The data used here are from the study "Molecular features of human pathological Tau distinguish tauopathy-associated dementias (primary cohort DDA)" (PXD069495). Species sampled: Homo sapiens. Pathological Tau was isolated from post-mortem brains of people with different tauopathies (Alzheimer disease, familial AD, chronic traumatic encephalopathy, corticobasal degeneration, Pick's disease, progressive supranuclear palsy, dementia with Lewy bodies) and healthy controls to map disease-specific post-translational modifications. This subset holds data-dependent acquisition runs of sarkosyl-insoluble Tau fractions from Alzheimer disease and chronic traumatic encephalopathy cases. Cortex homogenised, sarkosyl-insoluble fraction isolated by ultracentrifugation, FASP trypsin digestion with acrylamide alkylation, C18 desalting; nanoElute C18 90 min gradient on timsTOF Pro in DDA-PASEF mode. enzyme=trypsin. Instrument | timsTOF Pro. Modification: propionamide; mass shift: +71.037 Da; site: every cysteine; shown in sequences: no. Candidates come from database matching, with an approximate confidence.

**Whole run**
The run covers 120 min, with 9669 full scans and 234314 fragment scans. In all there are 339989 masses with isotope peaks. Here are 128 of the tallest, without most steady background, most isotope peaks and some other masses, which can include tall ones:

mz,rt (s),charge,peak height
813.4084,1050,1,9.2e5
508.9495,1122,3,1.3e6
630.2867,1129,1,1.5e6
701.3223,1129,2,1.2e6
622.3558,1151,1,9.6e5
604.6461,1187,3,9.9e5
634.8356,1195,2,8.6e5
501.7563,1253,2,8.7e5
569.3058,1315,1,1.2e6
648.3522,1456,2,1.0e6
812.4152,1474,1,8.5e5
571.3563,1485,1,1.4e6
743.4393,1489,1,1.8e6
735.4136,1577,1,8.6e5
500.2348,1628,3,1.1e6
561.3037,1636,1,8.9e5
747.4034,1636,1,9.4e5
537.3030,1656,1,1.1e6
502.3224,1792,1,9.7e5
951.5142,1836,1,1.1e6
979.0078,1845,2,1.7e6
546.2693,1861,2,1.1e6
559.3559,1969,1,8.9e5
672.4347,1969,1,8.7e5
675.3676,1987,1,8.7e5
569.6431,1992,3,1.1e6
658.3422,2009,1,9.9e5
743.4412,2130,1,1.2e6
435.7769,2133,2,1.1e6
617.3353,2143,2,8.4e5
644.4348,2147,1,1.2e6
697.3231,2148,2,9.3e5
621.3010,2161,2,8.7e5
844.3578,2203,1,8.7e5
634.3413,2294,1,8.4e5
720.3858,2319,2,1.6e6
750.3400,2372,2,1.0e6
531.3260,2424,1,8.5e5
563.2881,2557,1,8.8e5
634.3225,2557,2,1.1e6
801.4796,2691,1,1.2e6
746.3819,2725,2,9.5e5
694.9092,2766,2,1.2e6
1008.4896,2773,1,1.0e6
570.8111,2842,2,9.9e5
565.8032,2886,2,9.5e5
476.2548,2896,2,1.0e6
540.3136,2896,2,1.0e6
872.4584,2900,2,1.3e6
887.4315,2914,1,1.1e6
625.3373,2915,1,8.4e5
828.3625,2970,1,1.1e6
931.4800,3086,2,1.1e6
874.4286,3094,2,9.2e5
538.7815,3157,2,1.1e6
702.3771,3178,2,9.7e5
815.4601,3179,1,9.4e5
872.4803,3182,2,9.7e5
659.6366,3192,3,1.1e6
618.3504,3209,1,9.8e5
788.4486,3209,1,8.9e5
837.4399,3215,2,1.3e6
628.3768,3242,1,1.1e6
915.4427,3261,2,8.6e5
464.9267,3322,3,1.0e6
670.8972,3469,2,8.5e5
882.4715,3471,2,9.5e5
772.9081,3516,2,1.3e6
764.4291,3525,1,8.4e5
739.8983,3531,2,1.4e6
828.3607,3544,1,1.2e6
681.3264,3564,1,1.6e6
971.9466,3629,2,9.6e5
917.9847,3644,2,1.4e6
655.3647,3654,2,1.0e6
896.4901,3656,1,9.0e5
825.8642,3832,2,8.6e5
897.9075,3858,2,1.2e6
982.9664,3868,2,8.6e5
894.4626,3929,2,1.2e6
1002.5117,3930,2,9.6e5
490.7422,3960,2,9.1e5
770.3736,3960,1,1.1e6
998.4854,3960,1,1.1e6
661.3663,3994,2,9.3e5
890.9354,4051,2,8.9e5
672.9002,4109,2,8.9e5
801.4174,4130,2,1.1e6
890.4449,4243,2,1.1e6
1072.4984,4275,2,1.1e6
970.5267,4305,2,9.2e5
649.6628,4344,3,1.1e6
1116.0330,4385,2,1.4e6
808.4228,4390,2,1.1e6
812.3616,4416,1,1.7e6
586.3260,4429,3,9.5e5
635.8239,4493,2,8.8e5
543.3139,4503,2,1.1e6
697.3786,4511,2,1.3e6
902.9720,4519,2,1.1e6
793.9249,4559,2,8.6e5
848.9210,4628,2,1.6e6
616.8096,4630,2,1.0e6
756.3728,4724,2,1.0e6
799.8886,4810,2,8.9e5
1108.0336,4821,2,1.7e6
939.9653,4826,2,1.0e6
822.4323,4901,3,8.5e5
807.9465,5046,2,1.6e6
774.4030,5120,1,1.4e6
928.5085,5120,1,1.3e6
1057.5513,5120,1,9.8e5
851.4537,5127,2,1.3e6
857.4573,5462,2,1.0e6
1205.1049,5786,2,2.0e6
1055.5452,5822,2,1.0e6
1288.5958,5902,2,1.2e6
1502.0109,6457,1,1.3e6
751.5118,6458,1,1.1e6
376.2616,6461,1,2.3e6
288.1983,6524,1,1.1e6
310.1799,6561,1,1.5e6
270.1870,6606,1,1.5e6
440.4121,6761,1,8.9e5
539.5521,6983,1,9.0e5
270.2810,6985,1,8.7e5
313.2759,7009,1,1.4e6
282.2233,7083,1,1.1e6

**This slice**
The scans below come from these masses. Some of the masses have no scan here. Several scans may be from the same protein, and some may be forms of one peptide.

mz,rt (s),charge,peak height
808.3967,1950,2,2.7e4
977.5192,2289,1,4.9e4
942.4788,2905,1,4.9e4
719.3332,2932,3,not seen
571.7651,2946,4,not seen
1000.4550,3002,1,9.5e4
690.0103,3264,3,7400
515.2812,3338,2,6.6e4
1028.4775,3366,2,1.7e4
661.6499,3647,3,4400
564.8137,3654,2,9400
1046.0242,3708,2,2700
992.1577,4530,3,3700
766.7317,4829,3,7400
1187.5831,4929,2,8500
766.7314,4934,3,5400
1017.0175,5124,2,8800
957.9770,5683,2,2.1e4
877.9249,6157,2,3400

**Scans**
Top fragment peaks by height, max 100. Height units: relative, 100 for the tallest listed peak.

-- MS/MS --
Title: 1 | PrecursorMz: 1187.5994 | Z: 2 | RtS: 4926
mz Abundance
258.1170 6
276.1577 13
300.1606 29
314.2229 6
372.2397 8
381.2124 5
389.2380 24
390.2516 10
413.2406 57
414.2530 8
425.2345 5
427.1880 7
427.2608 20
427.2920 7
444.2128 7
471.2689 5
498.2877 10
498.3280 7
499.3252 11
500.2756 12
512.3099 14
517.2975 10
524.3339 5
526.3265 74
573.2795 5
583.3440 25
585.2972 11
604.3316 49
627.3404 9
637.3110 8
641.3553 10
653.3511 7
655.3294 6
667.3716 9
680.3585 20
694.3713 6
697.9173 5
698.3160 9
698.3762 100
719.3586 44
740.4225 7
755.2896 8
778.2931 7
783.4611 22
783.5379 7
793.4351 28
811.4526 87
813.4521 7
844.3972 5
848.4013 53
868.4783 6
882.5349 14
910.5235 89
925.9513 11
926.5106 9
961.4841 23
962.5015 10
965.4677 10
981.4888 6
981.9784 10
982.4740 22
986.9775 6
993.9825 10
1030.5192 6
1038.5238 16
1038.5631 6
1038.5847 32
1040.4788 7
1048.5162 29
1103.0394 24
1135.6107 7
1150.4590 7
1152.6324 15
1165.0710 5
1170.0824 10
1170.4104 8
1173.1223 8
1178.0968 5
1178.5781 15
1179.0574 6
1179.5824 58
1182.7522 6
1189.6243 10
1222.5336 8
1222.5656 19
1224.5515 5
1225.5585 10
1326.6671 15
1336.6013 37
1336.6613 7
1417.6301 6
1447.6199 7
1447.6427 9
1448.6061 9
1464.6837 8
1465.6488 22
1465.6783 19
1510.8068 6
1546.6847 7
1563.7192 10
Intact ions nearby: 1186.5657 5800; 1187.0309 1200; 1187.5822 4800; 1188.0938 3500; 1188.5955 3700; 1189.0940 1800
Peak identities: 276.1577 [y2 +EK], 389.2380 [y3 +I], 517.2975 [y4 +Q], 604.3316 [y5 +S], 719.3586 [y6 +D], 848.4013 [y7 +E], 961.4841 [y8 +L], 1048.5162 [y9 +S], 1222.5656 [y10 +C], 1336.6013 [y11 +N], 1464.6837 [y12 +Q], 1563.7192 [y13 +V], 981.4888 [y17++], 300.1606 [b3 +AVE], 413.2406 [b4 +L], 526.3265 [b5 +L], 583.3440 [b6 +G], 698.3762 [b7 +D], 811.4526 [b8 +I], 910.5235 [b9 +V], 1038.5847 [b10 +Q], 1152.6324 [b11 +N], 1326.6671 [b12 +C], 500.2756 [y4-NH3], 1030.5192 [y9-H2O], 1447.6427 [y12-NH3], 1546.6847 [y13-NH3], 680.3585 [b7-H2O], 793.4351 [b8-H2O], 1135.6107 [b11-NH3], 498.3280 [a5], 783.4611 [a8], 882.5349 [a9], 1178.5781 [precursor-H2O++], 1179.0574 [precursor-NH3++], 444.2128 [int. DSQI]
Top hit: AVELLGDIVQNCSLEDSQIEK
Confidence in the match: 99%
Competing matches: none

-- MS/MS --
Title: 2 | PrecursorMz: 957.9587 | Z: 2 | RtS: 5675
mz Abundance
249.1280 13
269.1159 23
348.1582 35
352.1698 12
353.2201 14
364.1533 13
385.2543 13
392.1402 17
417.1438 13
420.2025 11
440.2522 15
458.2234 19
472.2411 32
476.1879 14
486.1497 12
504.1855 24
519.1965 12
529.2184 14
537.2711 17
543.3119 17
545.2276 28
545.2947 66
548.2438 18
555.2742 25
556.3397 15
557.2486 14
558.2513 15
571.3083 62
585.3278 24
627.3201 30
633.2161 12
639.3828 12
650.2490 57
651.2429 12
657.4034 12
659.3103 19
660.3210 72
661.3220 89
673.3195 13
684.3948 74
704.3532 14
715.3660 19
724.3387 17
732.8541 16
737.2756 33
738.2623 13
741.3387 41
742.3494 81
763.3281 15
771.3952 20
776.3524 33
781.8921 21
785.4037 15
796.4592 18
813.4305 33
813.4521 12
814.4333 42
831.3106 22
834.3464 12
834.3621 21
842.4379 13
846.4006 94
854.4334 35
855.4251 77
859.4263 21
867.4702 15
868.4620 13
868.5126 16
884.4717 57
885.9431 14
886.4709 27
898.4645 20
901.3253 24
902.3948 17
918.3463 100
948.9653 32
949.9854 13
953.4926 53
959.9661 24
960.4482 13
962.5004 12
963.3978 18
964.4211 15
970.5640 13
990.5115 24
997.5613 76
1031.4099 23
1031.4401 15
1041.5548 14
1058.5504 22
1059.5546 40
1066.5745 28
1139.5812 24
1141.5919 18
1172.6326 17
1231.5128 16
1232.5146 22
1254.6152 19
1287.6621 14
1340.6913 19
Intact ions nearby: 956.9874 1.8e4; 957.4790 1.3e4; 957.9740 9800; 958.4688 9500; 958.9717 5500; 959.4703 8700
Peak identities: 771.3952 [y6], 842.4379 [y7 +A], 1139.5812 [y10 +PSI], 1254.6152 [y11 +D], 348.1582 [b3 +M[Oxidation]SI], 548.2438 [b5 +AE], 661.3220 [b6 +L], 776.3524 [b7 +D], 960.4482 [b9 +PS], 948.9653 [precursor-H2O++]
Top hit: M[Oxidation]SIAELDPSIAVGFFCK
Confidence in the match: 90%
Competing matches: none

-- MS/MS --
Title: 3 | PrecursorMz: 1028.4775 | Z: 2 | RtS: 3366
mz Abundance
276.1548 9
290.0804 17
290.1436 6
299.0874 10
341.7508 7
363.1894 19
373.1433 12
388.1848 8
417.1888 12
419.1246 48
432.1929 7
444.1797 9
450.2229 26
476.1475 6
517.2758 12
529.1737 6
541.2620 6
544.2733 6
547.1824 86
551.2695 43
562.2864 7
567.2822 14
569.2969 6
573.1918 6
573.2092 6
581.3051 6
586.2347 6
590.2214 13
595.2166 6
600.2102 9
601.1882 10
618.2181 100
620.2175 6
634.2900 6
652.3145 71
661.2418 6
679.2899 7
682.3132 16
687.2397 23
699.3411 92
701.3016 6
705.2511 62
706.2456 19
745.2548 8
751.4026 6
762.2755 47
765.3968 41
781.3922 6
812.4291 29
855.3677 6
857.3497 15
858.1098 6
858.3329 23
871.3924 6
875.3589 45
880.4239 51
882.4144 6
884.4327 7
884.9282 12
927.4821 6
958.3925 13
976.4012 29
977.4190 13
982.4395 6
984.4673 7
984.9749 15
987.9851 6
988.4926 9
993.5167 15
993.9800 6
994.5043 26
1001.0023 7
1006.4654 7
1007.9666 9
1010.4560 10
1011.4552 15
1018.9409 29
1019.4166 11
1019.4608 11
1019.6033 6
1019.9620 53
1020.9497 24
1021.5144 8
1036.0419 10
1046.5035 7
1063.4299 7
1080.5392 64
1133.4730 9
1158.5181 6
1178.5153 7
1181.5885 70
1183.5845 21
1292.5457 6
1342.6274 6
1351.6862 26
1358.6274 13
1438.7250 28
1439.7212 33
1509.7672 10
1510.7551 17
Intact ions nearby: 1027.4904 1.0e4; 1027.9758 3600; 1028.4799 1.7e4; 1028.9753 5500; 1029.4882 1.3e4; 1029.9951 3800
Peak identities: 276.1548 [y2 +EK], 363.1894 [y3 +S], 450.2229 [y4 +S], 551.2695 [y5 +T], 652.3145 [y6 +T], 765.3968 [y7 +L], 880.4239 [y8 +D], 993.5167 [y9 +L], 1080.5392 [y10 +S], 1181.5885 [y11 +T], 1351.6862 [y13 +GL], 1438.7250 [y14 +S], 1509.7672 [y15 +A], 290.0804 [b2 +CD], 419.1246 [b3 +E], 547.1824 [b4 +Q], 618.2181 [b5 +A], 705.2511 [b6 +S], 762.2755 [b7 +G], 875.3589 [b8 +L], 976.4012 [b9 +T], 1063.4299 [b10 +S], 529.1737 [b4-H2O], 600.2102 [b5-H2O], 601.1882 [b5-NH3], 687.2397 [b6-H2O], 745.2548 [b7-NH3], 857.3497 [b8-H2O], 858.3329 [b8-NH3], 958.3925 [b9-H2O], 1158.5181 [b11-H2O], 590.2214 [a5], 1019.4608 [precursor-H2O++], 1019.9620 [precursor-NH3++], 1439.7212 [y14 13C]
Top hit: CDEQASGLTSLDLTTSSEK
Confidence in the match: 99%
Competing matches: none

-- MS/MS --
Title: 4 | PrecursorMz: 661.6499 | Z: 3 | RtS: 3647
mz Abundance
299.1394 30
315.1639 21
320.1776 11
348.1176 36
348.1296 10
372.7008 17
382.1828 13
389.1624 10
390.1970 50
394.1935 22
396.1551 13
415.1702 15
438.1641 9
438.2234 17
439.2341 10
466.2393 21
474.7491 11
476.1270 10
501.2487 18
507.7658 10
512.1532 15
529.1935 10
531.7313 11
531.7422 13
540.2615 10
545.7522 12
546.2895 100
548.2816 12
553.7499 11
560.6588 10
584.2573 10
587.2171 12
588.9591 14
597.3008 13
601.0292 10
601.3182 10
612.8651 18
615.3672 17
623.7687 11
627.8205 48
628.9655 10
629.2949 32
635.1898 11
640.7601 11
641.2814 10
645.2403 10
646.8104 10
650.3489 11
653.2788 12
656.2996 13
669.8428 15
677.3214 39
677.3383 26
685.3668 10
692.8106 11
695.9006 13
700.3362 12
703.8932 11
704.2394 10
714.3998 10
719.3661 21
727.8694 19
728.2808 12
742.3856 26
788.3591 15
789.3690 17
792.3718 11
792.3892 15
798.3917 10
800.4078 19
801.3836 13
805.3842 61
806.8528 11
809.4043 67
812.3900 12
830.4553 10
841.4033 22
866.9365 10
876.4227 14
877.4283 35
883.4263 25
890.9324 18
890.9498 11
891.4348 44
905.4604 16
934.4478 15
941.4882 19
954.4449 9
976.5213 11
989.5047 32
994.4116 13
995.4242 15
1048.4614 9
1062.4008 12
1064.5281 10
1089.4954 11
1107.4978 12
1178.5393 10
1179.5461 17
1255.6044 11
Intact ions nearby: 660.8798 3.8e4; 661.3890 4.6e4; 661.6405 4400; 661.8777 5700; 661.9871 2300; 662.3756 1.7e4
Peak identities: 390.1970 [y4], 546.2895 [y6 +GV], 677.3214 [y7 +M], 805.3842 [y8 +Q], 876.4227 [y9 +A], 989.5047 [y10 +I], 627.8205 [y12++ +HQ], 727.8694 [y14++ +SI], 809.4043 [y15++ +Y], 890.9324 [y16++ +Y], 934.4478 [y17++ +S], 529.1935 [b4], 994.4116 [b8], 1107.4978 [b9 +I], 1178.5393 [b10 +A], 315.1639 [y3-H2O], 788.3591 [y8-NH3], 394.1935 [y8-H2O++], 719.3661 [y14-NH3++], 800.4078 [y15-H2O++], 348.1176 [b3-H2O], 1089.4954 [b9-H2O], 545.7522 [b9-NH3++], 466.2393 [int. SIHQ]
Top hit: DSYYSIHQIAQMGVGEGK
Confidence in the match: 99%
Competing matches: none

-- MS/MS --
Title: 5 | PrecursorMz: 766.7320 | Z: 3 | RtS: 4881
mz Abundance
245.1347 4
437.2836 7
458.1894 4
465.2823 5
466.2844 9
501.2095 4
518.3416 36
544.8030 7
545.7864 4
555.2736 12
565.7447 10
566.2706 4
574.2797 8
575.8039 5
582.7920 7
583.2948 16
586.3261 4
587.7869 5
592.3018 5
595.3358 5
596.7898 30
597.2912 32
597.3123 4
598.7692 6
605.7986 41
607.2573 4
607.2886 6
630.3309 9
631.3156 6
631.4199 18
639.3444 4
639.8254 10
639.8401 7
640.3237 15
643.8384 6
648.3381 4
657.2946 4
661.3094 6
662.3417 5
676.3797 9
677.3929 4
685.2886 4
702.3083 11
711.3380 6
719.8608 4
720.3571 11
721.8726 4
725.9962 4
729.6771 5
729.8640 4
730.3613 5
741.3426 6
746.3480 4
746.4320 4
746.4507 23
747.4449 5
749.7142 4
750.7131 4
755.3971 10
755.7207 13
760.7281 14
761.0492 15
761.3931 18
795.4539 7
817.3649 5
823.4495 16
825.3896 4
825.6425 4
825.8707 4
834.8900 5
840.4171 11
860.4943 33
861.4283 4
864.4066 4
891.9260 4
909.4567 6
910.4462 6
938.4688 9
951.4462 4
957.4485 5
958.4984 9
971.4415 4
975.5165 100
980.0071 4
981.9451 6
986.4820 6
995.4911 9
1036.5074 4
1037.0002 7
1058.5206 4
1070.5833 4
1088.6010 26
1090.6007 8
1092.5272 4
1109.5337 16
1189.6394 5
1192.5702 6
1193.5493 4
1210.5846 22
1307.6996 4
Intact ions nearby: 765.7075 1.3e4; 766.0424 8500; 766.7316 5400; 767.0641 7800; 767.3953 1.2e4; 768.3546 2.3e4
Peak identities: none made
Top hit: unidentified

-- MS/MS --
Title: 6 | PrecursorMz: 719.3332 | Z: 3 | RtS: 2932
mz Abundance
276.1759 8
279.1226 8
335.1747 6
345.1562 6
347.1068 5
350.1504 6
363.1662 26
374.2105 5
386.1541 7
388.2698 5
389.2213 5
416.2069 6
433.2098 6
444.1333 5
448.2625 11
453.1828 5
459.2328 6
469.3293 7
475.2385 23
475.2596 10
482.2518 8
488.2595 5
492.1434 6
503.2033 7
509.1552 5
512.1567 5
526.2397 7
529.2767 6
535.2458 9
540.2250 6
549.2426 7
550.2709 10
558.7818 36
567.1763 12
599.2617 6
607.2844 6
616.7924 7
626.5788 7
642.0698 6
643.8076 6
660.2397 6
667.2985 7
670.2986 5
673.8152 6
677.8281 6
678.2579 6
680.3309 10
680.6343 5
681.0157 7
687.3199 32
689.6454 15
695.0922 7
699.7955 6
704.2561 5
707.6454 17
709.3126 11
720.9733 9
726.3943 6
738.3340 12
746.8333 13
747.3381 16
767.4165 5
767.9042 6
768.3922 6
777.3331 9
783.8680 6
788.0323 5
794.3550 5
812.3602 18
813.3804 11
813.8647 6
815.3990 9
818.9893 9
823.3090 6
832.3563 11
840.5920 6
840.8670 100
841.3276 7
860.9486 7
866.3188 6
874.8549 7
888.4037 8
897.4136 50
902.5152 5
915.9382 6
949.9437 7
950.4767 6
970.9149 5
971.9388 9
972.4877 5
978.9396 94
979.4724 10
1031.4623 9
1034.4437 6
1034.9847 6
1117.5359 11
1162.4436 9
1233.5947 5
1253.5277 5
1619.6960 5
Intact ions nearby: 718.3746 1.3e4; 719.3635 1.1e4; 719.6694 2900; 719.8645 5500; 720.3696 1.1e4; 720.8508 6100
Peak identities: 475.2385 [y3 +HYR], 687.3199 [y5 +PD], 558.7818 [y9++], 746.8333 [y12++ +SCD], 812.3602 [y13++ +M], 840.8670 [y14++ +G], 897.4136 [y15++ +L], 978.9396 [y16++ +Y], 363.1662 [b3 +AQY], 783.8680 [b14++], 670.2986 [y5-NH3], 550.2709 [y9-NH3++], 607.2844 [y10-H2O++], 888.4037 [y15-H2O++], 1034.4437 [y17-NH3++], 345.1562 [b3-H2O], 832.3563 [b15-H2O++], 335.1747 [a3], 747.3381 [y12++ 13C]
Top hit: AQYLGMSCDGPFKPDHYR
Confidence in the match: 99%
Competing matches: none

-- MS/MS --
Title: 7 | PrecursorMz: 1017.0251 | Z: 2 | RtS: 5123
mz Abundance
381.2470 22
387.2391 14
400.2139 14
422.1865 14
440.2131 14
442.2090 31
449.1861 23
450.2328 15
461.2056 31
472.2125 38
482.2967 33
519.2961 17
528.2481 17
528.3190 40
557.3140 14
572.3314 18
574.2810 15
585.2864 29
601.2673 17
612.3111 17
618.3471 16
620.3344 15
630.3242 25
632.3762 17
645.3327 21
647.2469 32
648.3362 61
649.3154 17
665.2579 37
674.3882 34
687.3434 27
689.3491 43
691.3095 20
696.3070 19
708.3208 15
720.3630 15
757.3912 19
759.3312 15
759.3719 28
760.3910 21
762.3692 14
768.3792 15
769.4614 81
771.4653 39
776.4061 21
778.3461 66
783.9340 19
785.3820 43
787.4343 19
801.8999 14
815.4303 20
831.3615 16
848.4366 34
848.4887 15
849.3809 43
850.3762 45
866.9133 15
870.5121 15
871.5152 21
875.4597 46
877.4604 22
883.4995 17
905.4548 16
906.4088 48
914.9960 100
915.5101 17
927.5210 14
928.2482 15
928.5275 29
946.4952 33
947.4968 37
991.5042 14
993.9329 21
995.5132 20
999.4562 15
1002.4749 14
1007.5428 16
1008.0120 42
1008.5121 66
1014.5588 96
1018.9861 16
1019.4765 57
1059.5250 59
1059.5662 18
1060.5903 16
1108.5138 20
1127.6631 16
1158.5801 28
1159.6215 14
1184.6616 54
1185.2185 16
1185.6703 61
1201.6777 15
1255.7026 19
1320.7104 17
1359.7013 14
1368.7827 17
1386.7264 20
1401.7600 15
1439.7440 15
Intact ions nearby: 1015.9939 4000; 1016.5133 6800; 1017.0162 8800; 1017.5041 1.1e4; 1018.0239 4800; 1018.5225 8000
Peak identities: 769.4614 [y7], 870.5121 [y8 +T], 927.5210 [y9 +G], 1014.5588 [y10 +S], 1127.6631 [y11 +L], 1184.6616 [y12 +G], 1255.7026 [y13 +A], 1368.7827 [y14 +L], 914.9960 [y18++], 449.1861 [b4], 665.2579 [b6 +SE], 778.3461 [b7 +L], 849.3809 [b8 +A], 906.4088 [b9 +G], 1019.4765 [b10 +L], 783.9340 [y16-H2O++], 647.2469 [b6-H2O], 785.3820 [b8-CH4SO], 831.3615 [b8-H2O], 1008.0120 [precursor-H2O++], 1008.5121 [precursor-NH3++], 461.2056 [int. PFSE], 1185.6703 [y12 13C]
Top hit: GM[Oxidation]PFSELAGLSGTPEGLVVR
Confidence in the match: 99%
Competing matches: none
Likely co-fragmented peptide: TSDPALCTLIVSAAADSAVR [z=2] - 585.2864 [b6], 759.3312 [b7], 760.3910 [y8], 946.4952 [y10]

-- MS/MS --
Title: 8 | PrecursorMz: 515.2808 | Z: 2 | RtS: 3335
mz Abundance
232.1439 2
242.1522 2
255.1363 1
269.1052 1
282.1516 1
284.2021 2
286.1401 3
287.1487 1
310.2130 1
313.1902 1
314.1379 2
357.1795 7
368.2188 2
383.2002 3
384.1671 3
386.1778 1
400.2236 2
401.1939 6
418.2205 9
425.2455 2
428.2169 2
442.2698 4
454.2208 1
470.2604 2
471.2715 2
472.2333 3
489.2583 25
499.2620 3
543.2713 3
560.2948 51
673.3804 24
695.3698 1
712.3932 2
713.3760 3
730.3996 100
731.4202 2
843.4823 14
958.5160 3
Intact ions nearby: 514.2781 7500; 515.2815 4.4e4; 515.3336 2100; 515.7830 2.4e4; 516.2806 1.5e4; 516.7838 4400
Peak identities: 232.1439 [y2 +GR], 418.2205 [y3 +W], 489.2583 [y4 +A], 560.2948 [y5 +A], 673.3804 [y6 +L], 730.3996 [y7 +G], 843.4823 [y8 +I], 958.5160 [y9 +D], 357.1795 [b4], 470.2604 [b5 +L], 401.1939 [y3-NH3], 472.2333 [y4-NH3], 543.2713 [y5-NH3], 713.3760 [y7-NH3], 442.2698 [a5], 242.1522 [int. GLA], 286.1401 [int. DIG], 313.1902 [int. GLAA]
Top hit: ADIGLAAWGR
Confidence in the match: 99%
Competing matches: none

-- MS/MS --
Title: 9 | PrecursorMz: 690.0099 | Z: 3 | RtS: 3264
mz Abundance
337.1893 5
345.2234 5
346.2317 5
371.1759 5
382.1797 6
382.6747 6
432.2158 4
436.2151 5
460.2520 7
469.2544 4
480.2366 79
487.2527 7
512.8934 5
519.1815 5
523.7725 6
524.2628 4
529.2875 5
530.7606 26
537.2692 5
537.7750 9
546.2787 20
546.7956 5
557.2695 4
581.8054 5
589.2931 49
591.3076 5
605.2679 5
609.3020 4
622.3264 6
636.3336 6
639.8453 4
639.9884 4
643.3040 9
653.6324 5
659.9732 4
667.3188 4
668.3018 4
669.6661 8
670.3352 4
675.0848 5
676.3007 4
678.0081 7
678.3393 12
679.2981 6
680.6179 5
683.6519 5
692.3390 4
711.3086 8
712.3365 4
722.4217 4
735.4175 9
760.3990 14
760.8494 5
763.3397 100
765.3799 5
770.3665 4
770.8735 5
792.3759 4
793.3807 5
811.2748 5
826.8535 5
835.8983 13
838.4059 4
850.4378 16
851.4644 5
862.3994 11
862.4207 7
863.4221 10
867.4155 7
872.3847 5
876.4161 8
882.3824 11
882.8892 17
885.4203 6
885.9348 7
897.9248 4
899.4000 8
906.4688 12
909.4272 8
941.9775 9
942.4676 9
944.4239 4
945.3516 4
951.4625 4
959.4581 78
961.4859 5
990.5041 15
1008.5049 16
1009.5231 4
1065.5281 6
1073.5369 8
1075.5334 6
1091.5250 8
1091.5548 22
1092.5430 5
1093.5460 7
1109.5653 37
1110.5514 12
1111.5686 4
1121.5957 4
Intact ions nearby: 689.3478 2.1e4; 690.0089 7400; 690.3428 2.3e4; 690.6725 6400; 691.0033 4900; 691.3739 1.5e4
Peak identities: 345.2234 [y3 +IGR], 460.2520 [y4 +D], 589.2931 [y5 +E], 763.3397 [y6 +C], 382.1797 [y6++], 862.3994 [y7 +V], 959.4581 [y8 +P], 480.2366 [y8++], 530.7606 [y9++ +T], 667.3188 [y12++ +DGT], 792.3759 [y14++ +HL], 835.8983 [y15++ +S], 885.4203 [y16++ +V], 941.9775 [y17++ +L], 622.3264 [b6], 735.4175 [b7 +L], 850.4378 [b8 +D], 1008.5049 [b10 +GT], 1109.5653 [b11 +T], 876.4161 [y16-H2O++], 990.5041 [b10-H2O], 1091.5548 [b11-H2O], 1092.5430 [b11-NH3], 546.2787 [b11-H2O++], 371.1759 [int. PVC]
Top hit: NALVSHLDGTTPVCEDIGR
Confidence in the match: 99%
Competing matches: none

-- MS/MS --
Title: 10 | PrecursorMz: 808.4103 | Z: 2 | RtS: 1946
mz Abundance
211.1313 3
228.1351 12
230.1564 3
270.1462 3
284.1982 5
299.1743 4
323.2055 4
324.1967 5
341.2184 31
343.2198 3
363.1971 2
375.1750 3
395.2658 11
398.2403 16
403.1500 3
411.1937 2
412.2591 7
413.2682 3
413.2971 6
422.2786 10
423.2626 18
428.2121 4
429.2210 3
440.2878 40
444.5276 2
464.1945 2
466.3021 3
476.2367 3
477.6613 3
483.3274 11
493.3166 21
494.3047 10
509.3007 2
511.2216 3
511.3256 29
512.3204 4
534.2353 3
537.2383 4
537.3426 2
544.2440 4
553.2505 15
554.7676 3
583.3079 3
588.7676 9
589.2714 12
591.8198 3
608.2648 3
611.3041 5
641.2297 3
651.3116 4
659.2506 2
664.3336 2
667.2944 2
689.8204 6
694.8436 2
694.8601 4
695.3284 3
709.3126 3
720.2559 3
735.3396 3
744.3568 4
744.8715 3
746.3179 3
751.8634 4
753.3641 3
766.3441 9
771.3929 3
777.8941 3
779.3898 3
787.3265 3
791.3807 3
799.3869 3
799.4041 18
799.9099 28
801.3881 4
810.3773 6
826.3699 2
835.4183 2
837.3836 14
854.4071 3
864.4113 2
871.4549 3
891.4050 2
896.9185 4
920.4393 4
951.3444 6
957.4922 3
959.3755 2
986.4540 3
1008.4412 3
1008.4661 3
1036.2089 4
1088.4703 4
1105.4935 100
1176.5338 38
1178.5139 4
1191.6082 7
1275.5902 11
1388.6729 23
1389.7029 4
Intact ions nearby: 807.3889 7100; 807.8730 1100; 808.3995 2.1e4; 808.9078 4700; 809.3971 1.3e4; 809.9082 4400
Peak identities: 537.2383 [y4], 608.2648 [y5 +A], 709.3126 [y6 +T], 766.3441 [y7 +G], 837.3836 [y8 +A], 1008.4412 [y10 +GN], 1105.4935 [y11 +P], 553.2505 [y11++], 1176.5338 [y12 +A], 588.7676 [y12++], 1275.5902 [y13 +V], 1388.6729 [y14 +L], 694.8436 [y14++], 228.1351 [b2 +QV], 341.2184 [b3 +L], 440.2878 [b4 +V], 511.3256 [b5 +A], 1088.4703 [y11-NH3], 544.2440 [y11-H2O++], 323.2055 [b3-H2O], 324.1967 [b3-NH3], 422.2786 [b4-H2O], 423.2626 [b4-NH3], 493.3166 [b5-H2O], 494.3047 [b5-NH3], 483.3274 [a5], 799.4041 [precursor-H2O++], 799.9099 [precursor-NH3++], 284.1982 [int. LVA], 589.2714 [y12++ 13C]
Top hit: QVLVAPGNAGTACSEK
Confidence in the match: 99%
Competing matches: none

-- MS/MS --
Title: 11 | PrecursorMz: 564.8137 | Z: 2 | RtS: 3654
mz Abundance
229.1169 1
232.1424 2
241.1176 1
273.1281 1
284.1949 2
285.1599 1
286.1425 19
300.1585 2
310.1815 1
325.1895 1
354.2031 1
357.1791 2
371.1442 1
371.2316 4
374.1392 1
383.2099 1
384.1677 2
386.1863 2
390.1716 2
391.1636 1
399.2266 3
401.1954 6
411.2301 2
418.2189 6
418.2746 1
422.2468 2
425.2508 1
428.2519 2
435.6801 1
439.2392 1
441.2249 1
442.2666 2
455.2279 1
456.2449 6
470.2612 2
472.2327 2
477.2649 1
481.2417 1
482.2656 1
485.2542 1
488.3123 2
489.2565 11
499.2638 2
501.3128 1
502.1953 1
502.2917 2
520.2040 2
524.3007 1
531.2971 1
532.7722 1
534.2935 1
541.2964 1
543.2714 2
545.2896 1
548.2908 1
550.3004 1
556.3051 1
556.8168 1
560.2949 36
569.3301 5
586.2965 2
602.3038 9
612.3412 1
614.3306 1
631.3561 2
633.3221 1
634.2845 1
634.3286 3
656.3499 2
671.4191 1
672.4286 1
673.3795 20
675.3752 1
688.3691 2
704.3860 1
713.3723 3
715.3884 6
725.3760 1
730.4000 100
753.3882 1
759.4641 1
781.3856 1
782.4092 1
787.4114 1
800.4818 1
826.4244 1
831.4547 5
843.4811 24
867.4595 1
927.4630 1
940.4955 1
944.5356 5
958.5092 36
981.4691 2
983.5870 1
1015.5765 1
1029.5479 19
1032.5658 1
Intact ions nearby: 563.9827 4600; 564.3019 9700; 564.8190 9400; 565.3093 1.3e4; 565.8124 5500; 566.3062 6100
Relative to scan 8, the neutral mass is about 99.07 Da heavier. Shared peaks include that scan's y2, y3, y4, y5, y6, y7, y8 and y9. Moved by the same mass: that scan's b4 to 456.2449 (b5 here), b5 to 569.3301 (b6 here).
Peak identities: 232.1424 [y2 +GR], 418.2189 [y3 +W], 489.2565 [y4 +A], 560.2949 [y5 +A], 673.3795 [y6 +L], 730.4000 [y7 +G], 843.4811 [y8 +I], 422.2468 [y8++], 958.5092 [y9 +D], 1029.5479 [y10 +A], 286.1425 [b3 +VAD], 399.2266 [b4 +I], 456.2449 [b5 +G], 569.3301 [b6 +L], 401.1954 [y3-NH3], 472.2327 [y4-NH3], 543.2714 [y5-NH3], 656.3499 [y6-NH3], 713.3723 [y7-NH3], 940.4955 [y9-H2O], 371.2316 [a4], 428.2519 [a5], 556.3051 [precursor-NH3++], 229.1169 [int. DI], 284.1949 [int. IGL], 300.1585 [int. ADI], 357.1791 [int. ADIG]
Top hit: VADIGLAAWGR
Confidence in the match: 99%
Competing matches: none

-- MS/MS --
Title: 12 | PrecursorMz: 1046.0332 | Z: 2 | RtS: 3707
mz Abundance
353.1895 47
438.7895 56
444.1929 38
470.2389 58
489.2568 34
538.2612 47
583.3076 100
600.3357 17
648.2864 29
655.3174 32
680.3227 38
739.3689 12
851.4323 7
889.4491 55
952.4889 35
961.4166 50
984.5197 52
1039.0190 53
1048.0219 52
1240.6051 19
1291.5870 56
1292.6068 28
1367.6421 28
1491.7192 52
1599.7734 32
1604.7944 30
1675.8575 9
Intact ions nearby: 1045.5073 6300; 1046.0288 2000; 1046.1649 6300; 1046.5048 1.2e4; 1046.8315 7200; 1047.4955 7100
Peak identities: 851.4323 [y7], 952.4889 [y8 +T], 1291.5870 [y11 +SDH], 1491.7192 [y13 +SI], 1604.7944 [y14 +I], 1675.8575 [y15 +A], 600.3357 [b6], 1240.6051 [b12], 583.3076 [b6-NH3], 739.3689 [b15-H2O++]
Top hit: ISNTAISISDHTALAQFCK
Confidence in the match: 90%
Competing matches: none

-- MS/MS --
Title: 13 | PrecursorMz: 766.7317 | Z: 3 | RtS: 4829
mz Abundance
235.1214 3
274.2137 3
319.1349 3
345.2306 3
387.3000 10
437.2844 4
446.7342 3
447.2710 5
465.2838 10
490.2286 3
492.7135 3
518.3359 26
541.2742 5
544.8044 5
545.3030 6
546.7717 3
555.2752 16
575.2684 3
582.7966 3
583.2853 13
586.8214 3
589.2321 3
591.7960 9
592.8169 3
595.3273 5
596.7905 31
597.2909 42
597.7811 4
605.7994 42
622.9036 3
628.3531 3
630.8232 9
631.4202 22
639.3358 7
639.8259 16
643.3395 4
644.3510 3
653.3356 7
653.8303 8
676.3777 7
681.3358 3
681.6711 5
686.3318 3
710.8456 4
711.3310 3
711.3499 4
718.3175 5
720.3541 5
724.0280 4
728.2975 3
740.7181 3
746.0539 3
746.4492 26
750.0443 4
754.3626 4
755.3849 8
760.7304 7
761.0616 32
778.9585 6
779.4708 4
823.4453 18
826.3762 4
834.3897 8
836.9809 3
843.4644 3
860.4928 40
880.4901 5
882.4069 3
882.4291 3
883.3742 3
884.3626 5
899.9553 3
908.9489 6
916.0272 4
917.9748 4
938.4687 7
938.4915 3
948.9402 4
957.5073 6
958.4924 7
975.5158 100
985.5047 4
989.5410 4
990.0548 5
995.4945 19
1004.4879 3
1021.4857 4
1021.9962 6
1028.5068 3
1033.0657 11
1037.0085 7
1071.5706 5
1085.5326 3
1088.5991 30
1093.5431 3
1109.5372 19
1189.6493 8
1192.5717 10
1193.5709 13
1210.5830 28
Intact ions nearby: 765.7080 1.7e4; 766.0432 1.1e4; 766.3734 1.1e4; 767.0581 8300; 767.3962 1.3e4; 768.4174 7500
Peak identities: none made
Top hit: unassigned

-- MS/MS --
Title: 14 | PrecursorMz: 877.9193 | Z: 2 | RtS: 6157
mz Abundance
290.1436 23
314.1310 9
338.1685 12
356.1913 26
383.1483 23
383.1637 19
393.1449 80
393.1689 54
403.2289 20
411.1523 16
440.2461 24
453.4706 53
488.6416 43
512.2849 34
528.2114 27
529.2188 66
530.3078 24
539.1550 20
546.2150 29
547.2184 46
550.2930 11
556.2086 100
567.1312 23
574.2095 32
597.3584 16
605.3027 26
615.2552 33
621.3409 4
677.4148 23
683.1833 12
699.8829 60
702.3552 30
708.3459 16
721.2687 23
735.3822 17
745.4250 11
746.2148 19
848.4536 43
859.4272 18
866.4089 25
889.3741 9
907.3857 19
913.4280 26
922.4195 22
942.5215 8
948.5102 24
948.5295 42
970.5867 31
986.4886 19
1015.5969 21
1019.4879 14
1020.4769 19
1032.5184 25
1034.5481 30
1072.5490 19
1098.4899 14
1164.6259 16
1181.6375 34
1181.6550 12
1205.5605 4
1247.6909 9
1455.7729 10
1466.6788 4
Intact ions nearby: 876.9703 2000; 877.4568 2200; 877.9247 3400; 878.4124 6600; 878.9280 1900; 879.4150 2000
Peak identities: 290.1436 [y2 +DR], 403.2289 [y3 +I], 550.2930 [y4 +F], 621.3409 [y5 +A], 735.3822 [y6 +N], 848.4536 [y7 +L], 1034.5481 [y9 +SV], 1181.6375 [y10 +F], 411.1523 [b4], 574.2095 [b5 +Y], 721.2687 [b6 +F], 907.3857 [b8 +SV], 1020.4769 [b9 +L], 1205.5605 [b11 +NA], 1164.6259 [y10-NH3], 393.1449 [b4-H2O], 556.2086 [b5-H2O], 889.3741 [b8-H2O]
Top hit: [Gln->pyro-Glu]-QPDSYFSVLNAFIDR
Confidence in the match: 99%
Competing matches: none

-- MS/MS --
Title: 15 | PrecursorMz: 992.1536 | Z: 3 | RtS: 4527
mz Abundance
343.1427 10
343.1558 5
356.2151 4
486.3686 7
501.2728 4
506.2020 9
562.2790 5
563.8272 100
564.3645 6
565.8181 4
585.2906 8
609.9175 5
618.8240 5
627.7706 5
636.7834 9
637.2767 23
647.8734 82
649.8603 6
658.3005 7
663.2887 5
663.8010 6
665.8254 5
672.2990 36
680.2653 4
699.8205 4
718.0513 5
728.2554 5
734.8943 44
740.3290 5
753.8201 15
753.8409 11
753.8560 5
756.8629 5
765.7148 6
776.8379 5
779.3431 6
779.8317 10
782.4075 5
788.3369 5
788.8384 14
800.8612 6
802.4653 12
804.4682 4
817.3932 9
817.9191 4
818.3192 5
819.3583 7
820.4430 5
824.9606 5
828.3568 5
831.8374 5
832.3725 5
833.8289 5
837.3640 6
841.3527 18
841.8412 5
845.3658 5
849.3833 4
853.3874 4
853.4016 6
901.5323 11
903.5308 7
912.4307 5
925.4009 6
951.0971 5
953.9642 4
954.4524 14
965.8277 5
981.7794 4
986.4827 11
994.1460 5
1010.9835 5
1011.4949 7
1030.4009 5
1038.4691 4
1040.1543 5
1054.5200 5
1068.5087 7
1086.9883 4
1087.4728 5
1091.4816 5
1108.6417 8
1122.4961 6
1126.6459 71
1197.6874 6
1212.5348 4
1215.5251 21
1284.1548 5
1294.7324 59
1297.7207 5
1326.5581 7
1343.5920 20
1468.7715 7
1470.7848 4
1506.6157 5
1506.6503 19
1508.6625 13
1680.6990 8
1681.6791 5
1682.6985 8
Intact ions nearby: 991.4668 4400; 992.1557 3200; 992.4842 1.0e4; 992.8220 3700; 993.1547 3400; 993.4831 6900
Peak identities: 486.3686 [y4], 802.4653 [y7 +SND], 901.5323 [y8 +V], 1126.6459 [y10 +PQ], 563.8272 [y10++], 1197.6874 [y11 +A], 1294.7324 [y12 +P], 647.8734 [y12++], 1468.7715 [y13 +C], 734.8943 [y13++], 953.9642 [y17++], 1010.9835 [y19++ +GG], 356.2151 [b3 +LLE], 585.2906 [b6 +GDG], 853.4016 [b9 +GPN], 954.4524 [b10 +T], 1068.5087 [b12 +GG], 1215.5251 [b13 +M[Oxidation]], 1343.5920 [b15 +GA], 1506.6503 [b16 +Y], 1680.6990 [b17 +C], 1108.6417 [y10-H2O], 1326.5581 [b15-NH3], 986.4827 [precursor-NH3+++], 343.1427 [int. CPA]
Top hit: LLEGDGGPNTGGM[Oxidation]GAYCPAPQVSNDLLLK
Confidence in the match: 99%
Competing matches: none

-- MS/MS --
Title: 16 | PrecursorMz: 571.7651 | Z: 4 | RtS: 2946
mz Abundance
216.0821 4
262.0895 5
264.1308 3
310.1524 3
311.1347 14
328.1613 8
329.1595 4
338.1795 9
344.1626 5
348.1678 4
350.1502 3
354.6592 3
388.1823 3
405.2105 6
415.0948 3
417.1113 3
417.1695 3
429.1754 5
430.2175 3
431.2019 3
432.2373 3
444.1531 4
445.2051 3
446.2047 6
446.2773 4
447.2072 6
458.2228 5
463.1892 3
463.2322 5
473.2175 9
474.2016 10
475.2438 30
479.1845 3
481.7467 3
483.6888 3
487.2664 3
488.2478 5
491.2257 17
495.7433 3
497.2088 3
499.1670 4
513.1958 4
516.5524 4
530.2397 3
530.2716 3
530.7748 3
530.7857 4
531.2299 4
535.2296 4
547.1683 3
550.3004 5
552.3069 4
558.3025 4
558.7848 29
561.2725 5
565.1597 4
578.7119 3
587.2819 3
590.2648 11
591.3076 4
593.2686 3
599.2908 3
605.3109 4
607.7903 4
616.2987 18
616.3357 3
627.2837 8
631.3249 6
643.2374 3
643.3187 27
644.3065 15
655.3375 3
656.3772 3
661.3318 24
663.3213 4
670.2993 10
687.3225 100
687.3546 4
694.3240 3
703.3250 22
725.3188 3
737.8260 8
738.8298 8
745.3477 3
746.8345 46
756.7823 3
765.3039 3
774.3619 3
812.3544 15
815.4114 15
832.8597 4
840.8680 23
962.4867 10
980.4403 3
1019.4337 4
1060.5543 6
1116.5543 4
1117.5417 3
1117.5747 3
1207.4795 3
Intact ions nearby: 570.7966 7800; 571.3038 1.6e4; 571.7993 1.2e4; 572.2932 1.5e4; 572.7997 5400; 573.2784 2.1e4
Compared with scan 6, this peptide measures about 128.05 Da heavier. Shared peaks include that scan's y3, y5, y9++, y12++, y13++ and y14++. Moved by the same mass: scan 6's b3 to 491.2257 (b4 here).
Peak identities: 338.1795 [y2 +YR], 475.2438 [y3 +H], 590.2648 [y4 +D], 687.3225 [y5 +P], 344.1626 [y5++], 815.4114 [y6 +K], 962.4867 [y7 +F], 481.7467 [y7++], 530.2716 [y8++ +P], 1116.5543 [y9 +G], 558.7848 [y9++], 616.2987 [y10++ +D], 703.3250 [y11++ +C], 746.8345 [y12++ +S], 812.3544 [y13++ +M], 840.8680 [y14++ +G], 328.1613 [b3 +QAQ], 491.2257 [b4 +Y], 661.3318 [b6 +LG], 458.2228 [y3-NH3], 670.2993 [y5-NH3], 607.7903 [y10-NH3++], 694.3240 [y11-H2O++], 737.8260 [y12-H2O++], 310.1524 [b3-H2O], 311.1347 [b3-NH3], 473.2175 [b4-H2O], 474.2016 [b4-NH3], 587.2819 [b5-NH3], 643.3187 [b6-H2O], 644.3065 [b6-NH3], 774.3619 [b7-H2O], 1207.4795 [b11-H2O], 463.2322 [a4], 405.2105 [int. QYL], 444.1531 [int. CDGP], 488.2478 [int. FKPD], 530.7748 [y8++ 13C]
Top hit: QAQYLGMSCDGPFKPDHYR
Confidence in the match: 99%
Competing matches: none

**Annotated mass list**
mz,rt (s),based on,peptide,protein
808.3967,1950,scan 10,QVLVAPGNAGTACSEK,GART
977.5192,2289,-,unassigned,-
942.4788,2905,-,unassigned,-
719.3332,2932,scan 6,AQYLGMSCDGPFKPDHYR,AHCY
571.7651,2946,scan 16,QAQYLGMSCDGPFKPDHYR,AHCY
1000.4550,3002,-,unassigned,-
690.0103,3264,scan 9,NALVSHLDGTTPVCEDIGR,UQCRC1
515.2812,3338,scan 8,ADIGLAAWGR,AHCY
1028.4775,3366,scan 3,CDEQASGLTSLDLTTSSEK,SKIC2
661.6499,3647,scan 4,DSYYSIHQIAQMGVGEGK,ATG4B
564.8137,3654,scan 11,VADIGLAAWGR,AHCY
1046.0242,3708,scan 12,ISNTAISISDHTALAQFCK,GART
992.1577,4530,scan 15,LLEGDGGPNTGGM[Oxidation]GAYCPAPQVSNDLLLK,GART
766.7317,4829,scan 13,unassigned,-
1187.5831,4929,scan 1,AVELLGDIVQNCSLEDSQIEK,UQCRC1
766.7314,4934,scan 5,unassigned,-
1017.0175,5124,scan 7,GM[Oxidation]PFSELAGLSGTPEGLVVR,SKIC2
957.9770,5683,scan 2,M[Oxidation]SIAELDPSIAVGFFCK,ATG4B
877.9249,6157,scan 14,[Gln->pyro-Glu]-QPDSYFSVLNAFIDR,ATG4B

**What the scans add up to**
- Scans 1 and 9: 2 peptides of Cytochrome b-c1 complex subunit 1, mitochondrial (UQCRC1, P31930). These scans cover residues 143-163 and 397-415 of its 480 residues.
- Scans 2, 4 and 14: 3 peptides of Cysteine protease ATG4B (ATG4B, Q9Y4P1). These scans cover residues 104-118, 120-137 and 308-324 of its 393 residues.
- Scans 3 and 7: 2 peptides of Superkiller complex protein 2 (SKIC2, Q15477). These scans cover residues 579-597 and 1179-1198 of its 1246 residues.
- Scans 6, 8, 11 and 16: 4 peptides of Adenosylhomocysteinase (AHCY, P23526). These scans cover residues 9-19 and 413-431 of its 432 residues.
- Scans 10, 12 and 15: 3 peptides of Trifunctional purine biosynthetic protein adenosine-3 (GART, P22102). These scans cover residues 29-63 and 221-249 of its 1010 residues.